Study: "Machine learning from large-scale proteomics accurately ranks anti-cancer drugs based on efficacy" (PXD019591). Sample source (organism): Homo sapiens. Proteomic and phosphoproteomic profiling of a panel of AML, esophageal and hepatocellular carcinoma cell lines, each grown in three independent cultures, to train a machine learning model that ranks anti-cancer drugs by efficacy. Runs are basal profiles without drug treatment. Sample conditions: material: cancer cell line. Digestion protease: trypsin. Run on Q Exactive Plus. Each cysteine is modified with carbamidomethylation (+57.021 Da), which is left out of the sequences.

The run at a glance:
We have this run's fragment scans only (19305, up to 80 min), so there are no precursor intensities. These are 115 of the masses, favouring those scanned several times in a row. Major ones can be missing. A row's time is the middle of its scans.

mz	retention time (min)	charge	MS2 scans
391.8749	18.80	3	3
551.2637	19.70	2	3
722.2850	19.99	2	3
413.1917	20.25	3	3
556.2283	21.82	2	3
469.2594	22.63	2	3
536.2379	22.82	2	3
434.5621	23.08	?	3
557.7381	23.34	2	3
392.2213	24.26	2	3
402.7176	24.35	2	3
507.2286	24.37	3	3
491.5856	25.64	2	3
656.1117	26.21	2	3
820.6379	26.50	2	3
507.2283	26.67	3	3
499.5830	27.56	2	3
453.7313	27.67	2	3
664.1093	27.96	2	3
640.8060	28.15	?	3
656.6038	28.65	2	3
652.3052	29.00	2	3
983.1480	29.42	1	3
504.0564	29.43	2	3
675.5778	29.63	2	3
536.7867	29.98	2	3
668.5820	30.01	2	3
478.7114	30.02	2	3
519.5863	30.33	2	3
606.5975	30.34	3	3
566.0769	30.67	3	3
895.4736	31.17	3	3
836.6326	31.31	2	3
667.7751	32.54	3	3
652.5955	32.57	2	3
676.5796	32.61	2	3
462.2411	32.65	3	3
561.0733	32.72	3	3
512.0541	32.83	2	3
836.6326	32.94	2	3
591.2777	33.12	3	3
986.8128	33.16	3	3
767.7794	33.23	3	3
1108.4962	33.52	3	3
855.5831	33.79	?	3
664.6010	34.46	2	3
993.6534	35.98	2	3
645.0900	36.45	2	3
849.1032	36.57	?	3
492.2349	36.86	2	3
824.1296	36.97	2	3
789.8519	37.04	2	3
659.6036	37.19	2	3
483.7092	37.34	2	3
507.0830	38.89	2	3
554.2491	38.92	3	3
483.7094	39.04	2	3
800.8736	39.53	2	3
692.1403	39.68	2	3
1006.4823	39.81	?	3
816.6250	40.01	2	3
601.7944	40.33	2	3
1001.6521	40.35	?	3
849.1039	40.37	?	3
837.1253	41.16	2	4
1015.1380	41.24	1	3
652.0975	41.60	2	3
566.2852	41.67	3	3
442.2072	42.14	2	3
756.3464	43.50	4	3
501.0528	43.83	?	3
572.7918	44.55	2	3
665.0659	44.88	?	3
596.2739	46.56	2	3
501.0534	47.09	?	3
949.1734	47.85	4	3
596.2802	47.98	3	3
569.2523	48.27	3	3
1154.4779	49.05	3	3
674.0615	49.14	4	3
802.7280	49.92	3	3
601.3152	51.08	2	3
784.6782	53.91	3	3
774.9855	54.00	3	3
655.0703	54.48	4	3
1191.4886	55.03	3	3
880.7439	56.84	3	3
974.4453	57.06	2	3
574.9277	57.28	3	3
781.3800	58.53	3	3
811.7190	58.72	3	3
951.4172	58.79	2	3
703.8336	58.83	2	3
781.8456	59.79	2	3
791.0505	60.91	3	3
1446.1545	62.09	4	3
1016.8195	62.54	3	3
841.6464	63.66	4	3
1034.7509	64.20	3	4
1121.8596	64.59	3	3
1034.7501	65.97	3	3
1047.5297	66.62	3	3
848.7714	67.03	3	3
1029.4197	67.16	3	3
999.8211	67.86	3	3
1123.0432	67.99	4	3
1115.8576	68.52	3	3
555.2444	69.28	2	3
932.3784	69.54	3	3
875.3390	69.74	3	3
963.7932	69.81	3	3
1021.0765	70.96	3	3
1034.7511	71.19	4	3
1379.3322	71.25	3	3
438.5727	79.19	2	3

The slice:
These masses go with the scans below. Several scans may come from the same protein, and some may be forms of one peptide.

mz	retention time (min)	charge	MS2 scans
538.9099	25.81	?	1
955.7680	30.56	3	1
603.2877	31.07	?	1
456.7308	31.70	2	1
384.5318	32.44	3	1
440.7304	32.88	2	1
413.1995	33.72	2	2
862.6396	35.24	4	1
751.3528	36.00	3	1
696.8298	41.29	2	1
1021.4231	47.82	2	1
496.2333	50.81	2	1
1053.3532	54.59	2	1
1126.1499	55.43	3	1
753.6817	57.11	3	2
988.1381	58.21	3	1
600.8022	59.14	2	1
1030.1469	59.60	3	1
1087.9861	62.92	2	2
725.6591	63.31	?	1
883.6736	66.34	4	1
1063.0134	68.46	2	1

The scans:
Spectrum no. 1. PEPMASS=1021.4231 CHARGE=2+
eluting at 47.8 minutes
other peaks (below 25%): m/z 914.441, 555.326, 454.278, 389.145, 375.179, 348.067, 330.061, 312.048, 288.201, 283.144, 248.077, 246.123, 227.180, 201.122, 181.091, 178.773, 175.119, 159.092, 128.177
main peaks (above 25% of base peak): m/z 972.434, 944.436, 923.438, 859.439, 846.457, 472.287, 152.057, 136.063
Peptide: LSSWDQAET[Phospho]PGHT[Phospho]PSLR 75%; or LSS[Phospho]WDQAETPGHT[Phospho]PSLR 10%
What each peak is (best match): 159.09 = immonium W | 175.12 = y1 | 201.12 = b2 | 288.20 = y2 | 389.15 = SWD internal | 454.28 = y4-H2O | 472.29 = y4 | 555.33 = y5-H3PO4 | 846.46 = y8-H3PO4 | 944.44 = y8 | 972.43 = precursor-H3PO4++

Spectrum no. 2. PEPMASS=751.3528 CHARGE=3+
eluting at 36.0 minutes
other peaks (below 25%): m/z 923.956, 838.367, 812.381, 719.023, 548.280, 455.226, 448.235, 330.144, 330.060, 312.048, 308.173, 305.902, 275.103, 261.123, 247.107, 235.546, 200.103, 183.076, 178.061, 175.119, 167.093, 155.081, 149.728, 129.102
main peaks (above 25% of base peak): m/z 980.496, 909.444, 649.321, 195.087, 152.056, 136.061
Peptide: GHLSRPEAQSLS[Phospho]PYTTSANR 65%; or GHLSRPEAQS[Phospho]LSPYTTSANR 15%; or GHLS[Phospho]RPEAQSLSPYTTSANR 10%
What each peak is (best match): 167.09 = a2 | 175.12 = y1 | 195.09 = b2 | 200.10 = AQ internal | 261.12 = PY internal | 308.17 = b3 | 455.23 = y8++ | 548.28 = y5 | 649.32 = y6 | 812.38 = y7 | 909.44 = y8 | 923.96 = y17-H3PO4++ | 980.50 = y18-H3PO4++

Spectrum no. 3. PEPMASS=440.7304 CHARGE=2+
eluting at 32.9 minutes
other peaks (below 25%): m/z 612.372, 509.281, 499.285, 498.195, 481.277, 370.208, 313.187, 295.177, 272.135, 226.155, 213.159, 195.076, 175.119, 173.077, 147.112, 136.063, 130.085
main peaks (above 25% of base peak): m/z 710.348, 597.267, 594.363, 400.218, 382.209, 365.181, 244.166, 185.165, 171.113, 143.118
Peptide: AVIVSS[Phospho]PK 90%; or AVIVS[Phospho]SPK 5%
What each peak is (best match): 130.09 = y1-NH3 | 143.12 = a2 | 147.11 = y1 | 171.11 = b2 | 185.17 = VI-CO internal | 213.16 = VI internal | 226.16 = y2-H2O | 244.17 = y2 | 313.19 = y3-H3PO4 | 400.22 = y4-H3PO4 | 498.20 = y4 | 499.29 = y5-H3PO4 | 597.27 = y5 | 612.37 = y6-H3PO4 | 710.35 = y6

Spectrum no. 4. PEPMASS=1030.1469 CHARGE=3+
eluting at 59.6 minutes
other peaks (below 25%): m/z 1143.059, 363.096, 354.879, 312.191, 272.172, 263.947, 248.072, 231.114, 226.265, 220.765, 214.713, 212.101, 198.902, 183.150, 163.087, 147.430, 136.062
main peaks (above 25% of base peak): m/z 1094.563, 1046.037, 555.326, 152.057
Peptide: SCDEPLTPPPHS[Phospho]PTSMLQLIHDPVSPR 40%; or SCDEPLTPPPHSPTS[Phospho]MLQLIHDPVSPR 10%; or SCDEPLTPPPHSPT[Phospho]SMLQLIHDPVSPR 5%
What each peak is (best match): 248.07 = b2 | 272.17 = y2 | 312.19 = PLT internal | 363.10 = b3 | 555.33 = y5 | 1046.04 = y19-H3PO4++ | 1094.56 = y20-H3PO4++

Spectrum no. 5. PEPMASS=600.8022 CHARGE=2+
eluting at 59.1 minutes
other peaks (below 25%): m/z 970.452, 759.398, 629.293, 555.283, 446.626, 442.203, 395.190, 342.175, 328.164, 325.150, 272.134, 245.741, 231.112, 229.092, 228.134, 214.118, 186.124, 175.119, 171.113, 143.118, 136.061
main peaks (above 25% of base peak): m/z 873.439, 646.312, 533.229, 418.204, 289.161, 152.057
Peptide: no peptide assigned

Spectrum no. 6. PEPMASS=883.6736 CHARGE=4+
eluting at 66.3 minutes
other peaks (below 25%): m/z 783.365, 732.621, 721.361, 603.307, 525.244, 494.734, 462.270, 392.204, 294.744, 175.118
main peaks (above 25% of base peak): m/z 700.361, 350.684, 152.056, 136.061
Peptide: GAMPPAPVPAGT[Phospho]PAPPGPATMMPDGTLGLTPPTTER 20%; or GAMPPAPVPAGTPAPPGPATMMPDGTLGLT[Phospho]PPTTER 20%; or GAMPPAPVPAGTPAPPGPATMMPDGT[Phospho]LGLTPPTTER 10%
What each peak is (best match): 175.12 = y1 | 350.68 = y6++ | 392.20 = y7-H2O++ | 462.27 = PPAPV internal | 525.24 = b6 | 603.31 = y5 | 700.36 = y6 | 721.36 = b8

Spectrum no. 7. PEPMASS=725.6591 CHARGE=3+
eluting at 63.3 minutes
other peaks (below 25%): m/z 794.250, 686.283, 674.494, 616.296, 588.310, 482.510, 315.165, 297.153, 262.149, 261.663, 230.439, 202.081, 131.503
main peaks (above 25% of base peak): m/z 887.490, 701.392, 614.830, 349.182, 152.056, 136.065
Peptide: NSLLAGGDDDTMSVIS[Phospho]GISSR 85%
What each peak is: 202.08 = b2 | 262.15 = y2 | 297.15 = b3-H2O | 315.17 = b3 | 349.18 = y3 | 588.31 = y6-H3PO4 | 686.28 = y6 | 701.39 = y7-H3PO4 | 887.49 = y9-H3PO4

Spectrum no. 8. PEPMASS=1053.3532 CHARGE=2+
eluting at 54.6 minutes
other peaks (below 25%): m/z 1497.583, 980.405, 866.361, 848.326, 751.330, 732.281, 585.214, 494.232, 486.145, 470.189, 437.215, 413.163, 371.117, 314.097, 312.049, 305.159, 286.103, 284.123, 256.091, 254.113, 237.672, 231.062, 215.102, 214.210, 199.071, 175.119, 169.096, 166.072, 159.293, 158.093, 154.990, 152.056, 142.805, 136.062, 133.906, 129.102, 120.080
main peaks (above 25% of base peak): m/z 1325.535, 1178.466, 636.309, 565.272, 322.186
Peptide: VDS[Phospho]EGDFS[Phospho]ENDDAAGDFR 99%
What each peak is: 120.08 = immonium F | 158.09 = y1-NH3 | 175.12 = y1 | 215.10 = b2 | 231.06 = DD internal | 284.12 = b3-H3PO4 | 305.16 = y2-NH3 | 322.19 = y2 | 413.16 = b4-H3PO4 | 437.22 = y3 | 470.19 = b5-H3PO4 | 494.23 = y4 | 565.27 = y5 | 585.21 = b6-H3PO4 | 636.31 = y6 | 732.28 = b7-H3PO4 | 751.33 = y7 | 866.36 = y8 | 980.41 = y9 | 1178.47 = y11-H3PO4 | 1325.54 = y12-H3PO4 | 1497.58 = y14-H3PO4

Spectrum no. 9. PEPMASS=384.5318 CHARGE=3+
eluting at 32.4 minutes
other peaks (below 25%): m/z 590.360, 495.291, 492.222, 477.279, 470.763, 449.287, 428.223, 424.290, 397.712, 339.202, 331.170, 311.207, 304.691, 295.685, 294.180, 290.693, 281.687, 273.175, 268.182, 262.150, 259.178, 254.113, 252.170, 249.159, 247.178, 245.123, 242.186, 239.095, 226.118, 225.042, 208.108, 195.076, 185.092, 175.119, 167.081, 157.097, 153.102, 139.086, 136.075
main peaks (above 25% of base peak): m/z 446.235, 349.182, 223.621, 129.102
Peptide: LKLS[Phospho]PSPSSR 80%; or LKLSPS[Phospho]PSSR 15%
What each peak is (best match): 157.10 = PS-CO internal | 167.08 = PS-H2O internal | 175.12 = y1 | 185.09 = PS internal | 223.62 = y4++ | 242.19 = b2 | 245.12 = y2-NH3 | 262.15 = y2 | 304.69 = b6-H3PO4++ | 331.17 = y3-H2O | 349.18 = y3 | 424.29 = b4-H3PO4 | 428.22 = y4-H2O | 446.24 = y4 | 470.76 = y9-H3PO4++

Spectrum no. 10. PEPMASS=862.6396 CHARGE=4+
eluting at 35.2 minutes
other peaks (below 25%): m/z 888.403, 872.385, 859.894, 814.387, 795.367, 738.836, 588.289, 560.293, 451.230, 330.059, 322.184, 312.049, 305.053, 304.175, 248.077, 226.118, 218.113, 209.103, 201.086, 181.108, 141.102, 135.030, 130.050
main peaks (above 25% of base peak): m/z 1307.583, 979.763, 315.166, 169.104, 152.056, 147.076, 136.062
Peptide: HALEHPEPGAEHNGLEGPNDSGRET[Phospho]PQPVPAQ 70%; or HALEHPEPGAEHNGLEGPNDS[Phospho]GRETPQPVPAQ 20%
What each peak is (best match): 130.05 = y1-NH3 | 147.08 = y1 | 181.11 = a2 | 201.09 = y2-NH3 | 209.10 = b2 | 218.11 = y2 | 226.12 = b4++ | 304.18 = b3-H2O | 315.17 = y3 | 322.18 = b3 | 451.23 = b4 | 560.29 = a5 | 588.29 = b5 | 738.84 = b14++ | 795.37 = b15++ | 814.39 = b7 | 859.89 = b16++ | 888.40 = b17++ | 979.76 = b27+++ | 1307.58 = b25-H3PO4++

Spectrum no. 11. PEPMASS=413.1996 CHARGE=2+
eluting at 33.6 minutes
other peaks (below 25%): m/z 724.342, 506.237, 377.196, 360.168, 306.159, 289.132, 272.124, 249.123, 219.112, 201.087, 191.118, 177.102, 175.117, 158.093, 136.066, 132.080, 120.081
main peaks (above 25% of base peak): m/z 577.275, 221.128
Peptide: TFAQ[Deamidated]AMR 99%
What each peak is: 120.08 = immonium F | 158.09 = y1-NH3 | 175.12 = y1 | 191.12 = FA-CO internal | 201.09 = AQ[Deamidated] internal | 219.11 = FA internal | 221.13 = a2 | 249.12 = b2 | 272.12 = AQ[Deamidated]A internal | 289.13 = y2-NH3 | 306.16 = y2 | 360.17 = y3-NH3 | 377.20 = y3 | 506.24 = y4 | 577.28 = y5 | 724.34 = y6

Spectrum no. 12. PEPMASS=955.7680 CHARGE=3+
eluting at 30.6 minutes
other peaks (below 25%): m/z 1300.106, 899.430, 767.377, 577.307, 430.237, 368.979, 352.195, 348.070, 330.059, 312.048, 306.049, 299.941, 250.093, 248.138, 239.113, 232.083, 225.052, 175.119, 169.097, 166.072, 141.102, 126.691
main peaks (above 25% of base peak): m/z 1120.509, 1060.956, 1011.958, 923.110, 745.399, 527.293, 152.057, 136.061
Peptide: APPQTHLPSGASSGTGSASATHGGGS[Phospho]PPGTR 30%; or APPQTHLPSGASSGTGSASAT[Phospho]HGGGSPPGTR 5%
What each peak is (best match): 141.10 = a2 | 169.10 = b2 | 175.12 = y1 | 239.11 = TH internal | 248.14 = b3-H2O | 352.20 = THL internal | 430.24 = y4 | 527.29 = y5 | 577.31 = PQTHL internal | 745.40 = b7 | 767.38 = b17++ | 923.11 = precursor-H3PO4+++ | 1011.96 = y24-H3PO4++ | 1060.96 = y24++ | 1300.11 = y29-H3PO4++

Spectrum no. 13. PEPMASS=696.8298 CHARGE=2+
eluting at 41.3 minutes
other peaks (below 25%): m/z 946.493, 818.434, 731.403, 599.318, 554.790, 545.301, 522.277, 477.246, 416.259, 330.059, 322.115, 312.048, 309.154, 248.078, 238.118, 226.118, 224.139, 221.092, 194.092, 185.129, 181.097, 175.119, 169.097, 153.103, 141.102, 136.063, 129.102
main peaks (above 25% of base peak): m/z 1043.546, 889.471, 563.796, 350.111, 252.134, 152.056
Peptide: unidentified

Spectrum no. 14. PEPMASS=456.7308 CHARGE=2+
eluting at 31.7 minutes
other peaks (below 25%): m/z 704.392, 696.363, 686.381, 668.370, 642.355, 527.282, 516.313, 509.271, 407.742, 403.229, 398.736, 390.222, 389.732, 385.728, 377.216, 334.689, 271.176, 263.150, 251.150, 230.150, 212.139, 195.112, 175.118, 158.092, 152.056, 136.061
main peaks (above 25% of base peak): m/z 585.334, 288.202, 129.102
Peptide: KTS[Phospho]LDLR 98%
What each peak is: 158.09 = y1-NH3 | 175.12 = y1 | 212.14 = b2-H2O | 230.15 = b2 | 271.18 = y2-NH3 | 288.20 = y2 | 403.23 = y3 | 407.74 = precursor-H3PO4++ | 516.31 = y4 | 527.28 = b5-H3PO4 | 585.33 = y5-H3PO4 | 686.38 = y6-H3PO4

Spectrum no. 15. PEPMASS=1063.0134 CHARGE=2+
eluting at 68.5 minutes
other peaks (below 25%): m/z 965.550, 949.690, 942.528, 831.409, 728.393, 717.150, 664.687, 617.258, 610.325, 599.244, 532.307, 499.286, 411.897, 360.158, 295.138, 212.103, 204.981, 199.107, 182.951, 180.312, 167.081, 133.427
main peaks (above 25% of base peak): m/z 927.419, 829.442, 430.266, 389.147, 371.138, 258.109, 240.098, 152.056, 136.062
Peptide: EQMIDLQNLLTTQS[Phospho]PSVK 90%
What each peak is: 240.10 = b2-H2O | 258.11 = b2 | 360.16 = MID internal | 371.14 = b3-H2O | 389.15 = b3 | 430.27 = y4 | 499.29 = y5-H3PO4 | 599.24 = b5-H2O | 617.26 = b5 | 728.39 = y7-H3PO4 | 829.44 = y8-H3PO4 | 927.42 = y8 | 942.53 = y9-H3PO4

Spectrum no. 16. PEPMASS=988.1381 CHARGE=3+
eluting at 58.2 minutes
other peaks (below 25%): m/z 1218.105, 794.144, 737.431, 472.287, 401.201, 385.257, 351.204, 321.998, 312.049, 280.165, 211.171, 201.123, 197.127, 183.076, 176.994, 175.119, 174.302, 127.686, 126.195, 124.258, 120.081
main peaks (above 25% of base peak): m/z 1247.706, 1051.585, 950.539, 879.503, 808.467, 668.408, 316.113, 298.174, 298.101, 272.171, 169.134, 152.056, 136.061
Peptide: EADLPMTAASHSSAFTPVTAAAS[Phospho]PVSLPR 90%
What each peak is: 120.08 = immonium F | 169.13 = PV-CO internal | 175.12 = y1 | 183.08 = b2-H2O | 197.13 = PV internal | 201.12 = VT internal | 272.17 = y2 | 280.17 = TPV-H2O internal | 298.10 = b3-H2O | 298.17 = TPV internal | 316.11 = b3 | 385.26 = y3 | 472.29 = y4 | 668.41 = y6 | 737.43 = y7-H3PO4 | 808.47 = y8-H3PO4 | 879.50 = y9-H3PO4 | 950.54 = y10-H3PO4 | 1051.59 = y11-H3PO4 | 1247.71 = y13-H3PO4

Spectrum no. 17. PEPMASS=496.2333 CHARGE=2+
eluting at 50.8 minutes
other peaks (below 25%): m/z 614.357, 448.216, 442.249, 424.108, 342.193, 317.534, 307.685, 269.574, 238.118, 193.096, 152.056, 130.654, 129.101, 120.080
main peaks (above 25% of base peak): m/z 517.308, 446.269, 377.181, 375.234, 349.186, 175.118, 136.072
Peptide: [Gln->pyro-Glu]-QVS[Phospho]PAASLR 99%
What each peak is: 175.12 = y1 | 193.10 = b2-H2O | 307.69 = y6++ | 342.19 = y7-H3PO4++ | 375.23 = y3 | 377.18 = b4-H3PO4 | 446.27 = y4 | 448.22 = b5-H3PO4 | 517.31 = y5 | 614.36 = y6

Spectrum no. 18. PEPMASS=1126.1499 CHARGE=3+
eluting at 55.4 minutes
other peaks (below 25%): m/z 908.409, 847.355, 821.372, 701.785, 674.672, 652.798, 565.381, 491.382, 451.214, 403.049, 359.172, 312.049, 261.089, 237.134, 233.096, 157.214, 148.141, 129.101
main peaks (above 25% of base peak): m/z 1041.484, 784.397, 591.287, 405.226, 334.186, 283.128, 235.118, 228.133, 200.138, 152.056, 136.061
Peptide: NIMTQQKDS[Phospho]FEMEEVQSTEGEAPHVPATY 70%; or NIMT[Phospho]QQKDSFEMEEVQSTEGEAPHVPATY 20%
What each peak is (best match): 200.14 = a2 | 228.13 = b2 | 233.10 = MT internal | 235.12 = PH internal | 237.13 = HV internal | 261.09 = EM internal | 283.13 = y2 | 334.19 = PHV internal | 359.17 = b3 | 451.21 = y4 | 652.80 = b11-H3PO4++ | 701.79 = b11++ | 784.40 = y7 | 847.36 = b14-H3PO4++ | 1041.48 = y10

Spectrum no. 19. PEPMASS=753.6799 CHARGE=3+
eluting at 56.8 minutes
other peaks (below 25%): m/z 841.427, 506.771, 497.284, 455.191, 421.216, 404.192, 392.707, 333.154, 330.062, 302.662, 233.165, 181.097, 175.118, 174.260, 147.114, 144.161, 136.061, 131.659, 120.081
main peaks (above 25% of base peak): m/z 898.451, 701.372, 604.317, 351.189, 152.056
Peptide: FGQAATM[Oxidation]EGIGAIGGT[Phospho]PPAFNR 90%
What each peak is: 120.08 = immonium F | 175.12 = y1 | 302.66 = y5++ | 333.15 = b3 | 351.19 = y6++ | 392.71 = y7-H3PO4++ | 404.19 = b4 | 421.22 = y8-H3PO4++ | 604.32 = y5 | 701.37 = y6 | 841.43 = y8-H3PO4 | 898.45 = y9-H3PO4

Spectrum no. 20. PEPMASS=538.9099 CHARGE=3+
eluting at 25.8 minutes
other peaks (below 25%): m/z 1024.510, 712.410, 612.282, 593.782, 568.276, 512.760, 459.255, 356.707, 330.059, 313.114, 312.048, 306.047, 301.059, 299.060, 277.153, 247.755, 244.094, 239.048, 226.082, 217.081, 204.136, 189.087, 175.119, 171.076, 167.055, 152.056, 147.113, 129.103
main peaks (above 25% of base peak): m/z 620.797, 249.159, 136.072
Peptide: YISENES[Phospho]PRPSQK 90%
What each peak is: 129.10 = y1-H2O | 147.11 = y1 | 189.09 = SE-CO internal | 217.08 = SE internal | 226.08 = EN-H2O internal | 244.09 = EN internal | 249.16 = a2 | 277.15 = b2 | 356.71 = y6++ | 459.26 = y4 | 512.76 = y9-H3PO4++ | 620.80 = y11-H3PO4++ | 712.41 = y6 | 1024.51 = y9-H3PO4

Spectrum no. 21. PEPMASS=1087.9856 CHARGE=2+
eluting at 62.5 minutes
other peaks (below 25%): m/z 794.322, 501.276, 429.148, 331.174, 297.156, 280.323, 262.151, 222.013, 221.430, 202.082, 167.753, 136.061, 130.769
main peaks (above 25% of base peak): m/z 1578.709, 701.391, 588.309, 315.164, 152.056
Same neutral mass as scan 7, in a different charge state. A modification may sit on another residue here, which would move the fragments between the two sites. Recurring here: scan 7's b2, b3 and y2.
Peptide: NSLLAGGDDDTMSVISGIS[Phospho]SR 75%; or NSLLAGGDDDTMSVISGISS[Phospho]R 15%
What each peak is (best match): 202.08 = b2 | 262.15 = y2 | 297.16 = b3-H2O | 315.16 = b3 | 331.17 = y3-H3PO4 | 429.15 = y3 | 501.28 = y5-H3PO4 | 588.31 = y6-H3PO4 | 701.39 = y7-H3PO4 | 1578.71 = y16-H3PO4

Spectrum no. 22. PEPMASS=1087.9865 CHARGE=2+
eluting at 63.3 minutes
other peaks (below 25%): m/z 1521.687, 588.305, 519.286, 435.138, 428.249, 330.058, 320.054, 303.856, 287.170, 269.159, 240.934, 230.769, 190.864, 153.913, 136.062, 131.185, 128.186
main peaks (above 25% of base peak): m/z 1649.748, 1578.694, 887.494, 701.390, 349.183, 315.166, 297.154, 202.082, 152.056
Same neutral mass as scan 7, in a different charge state and at about the same time. Shared peaks include that scan's b2, b3 and y3.
Peptide: NSLLAGGDDDTMSVIS[Phospho]GISSR 98%
What each peak is: 202.08 = b2 | 287.17 = a3 | 297.15 = b3-H2O | 315.17 = b3 | 349.18 = y3 | 428.25 = b4 | 519.29 = y5 | 588.31 = y6-H3PO4 | 701.39 = y7-H3PO4 | 887.49 = y9-H3PO4 | 1521.69 = y15-H3PO4 | 1578.69 = y16-H3PO4 | 1649.75 = y17-H3PO4

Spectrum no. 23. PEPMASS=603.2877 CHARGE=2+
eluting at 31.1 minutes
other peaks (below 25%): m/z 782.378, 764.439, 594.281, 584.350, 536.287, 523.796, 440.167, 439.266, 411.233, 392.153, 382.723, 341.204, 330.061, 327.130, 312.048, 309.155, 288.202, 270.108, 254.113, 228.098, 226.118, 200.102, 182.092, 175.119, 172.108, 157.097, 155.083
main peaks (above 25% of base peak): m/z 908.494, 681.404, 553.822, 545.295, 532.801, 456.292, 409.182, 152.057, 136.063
Peptide: QASGT[Phospho]PQPALR 99%
What each peak is: 172.11 = a2 | 175.12 = y1 | 182.09 = b2-H2O | 200.10 = b2 | 226.12 = PQ internal | 270.11 = b3-NH3 | 288.20 = y2 | 327.13 = b4-NH3 | 341.20 = y6++ | 382.72 = y7-H3PO4++ | 411.23 = y8-H3PO4++ | 439.27 = y4-NH3 | 456.29 = y4 | 584.35 = y5 | 594.28 = precursor-H2O++ | 681.40 = y6 | 764.44 = y7-H3PO4 | 908.49 = y9-H3PO4

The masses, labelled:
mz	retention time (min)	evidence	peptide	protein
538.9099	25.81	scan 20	YISENES[Phospho]PRPSQK	USP1
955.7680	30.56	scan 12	APPQTHLPSGASSGTGSASATHGGGS[Phospho]PPGTR (only a guess)	BAG6, if the peptide is right
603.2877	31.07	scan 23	QASGT[Phospho]PQPALR	PHLDB2
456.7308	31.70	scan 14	KTS[Phospho]LDLR	ANKRD2
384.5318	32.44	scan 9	LKLS[Phospho]PSPSSR (site uncertain)	LMNB1 (or a close relative)
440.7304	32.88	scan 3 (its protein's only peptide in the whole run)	AVIVSS[Phospho]PK (site uncertain)	ZNF638 (rests on one peptide)
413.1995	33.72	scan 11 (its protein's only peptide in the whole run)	TFAQ[Deamidated]AMR	SPIRE2 (rests on one peptide)
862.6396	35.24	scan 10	HALEHPEPGAEHNGLEGPNDSGRET[Phospho]PQPVPAQ (site uncertain)	ANKRD2
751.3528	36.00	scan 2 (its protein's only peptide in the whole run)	GHLSRPEAQSLS[Phospho]PYTTSANR (site uncertain)	MTA2 (rests on one peptide)
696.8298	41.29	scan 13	unknown	-
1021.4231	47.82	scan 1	LSSWDQAET[Phospho]PGHT[Phospho]PSLR (site uncertain)	SF3B1
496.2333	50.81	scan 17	[Gln->pyro-Glu]-QVS[Phospho]PAASLR	TASOR2
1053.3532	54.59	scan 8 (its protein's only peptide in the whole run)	VDS[Phospho]EGDFS[Phospho]ENDDAAGDFR	AKAP8 (rests on one peptide)
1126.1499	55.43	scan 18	NIMTQQKDS[Phospho]FEMEEVQSTEGEAPHVPATY (site uncertain)	ITPRID2
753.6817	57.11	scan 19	FGQAATM[Oxidation]EGIGAIGGT[Phospho]PPAFNR	NONO
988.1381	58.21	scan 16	EADLPMTAASHSSAFTPVTAAAS[Phospho]PVSLPR	DCAF1
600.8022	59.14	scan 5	unknown	-
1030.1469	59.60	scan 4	SCDEPLTPPPHS[Phospho]PTSMLQLIHDPVSPR (only a guess)	KDM2A, if the peptide is right
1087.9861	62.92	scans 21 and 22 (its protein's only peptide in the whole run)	NSLLAGGDDDTMSVIS[Phospho]GISSR	STAG2 (rests on one peptide)
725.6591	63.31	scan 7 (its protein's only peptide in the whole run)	NSLLAGGDDDTMSVIS[Phospho]GISSR	STAG2 (rests on one peptide)
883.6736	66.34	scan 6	GAMPPAPVPAGT[Phospho]PAPPGPATMMPDGTLGLTPPTTER (only a guess)	NONO, if the peptide is right
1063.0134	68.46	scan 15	EQMIDLQNLLTTQS[Phospho]PSVK	UTP14A

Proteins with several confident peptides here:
- Scans 10 and 14: 2 peptides of Ankyrin repeat domain-containing protein 2 (ANKRD2, Q9GZV1). These scans cover residues 97-103 and 329-360 of its 360 residues.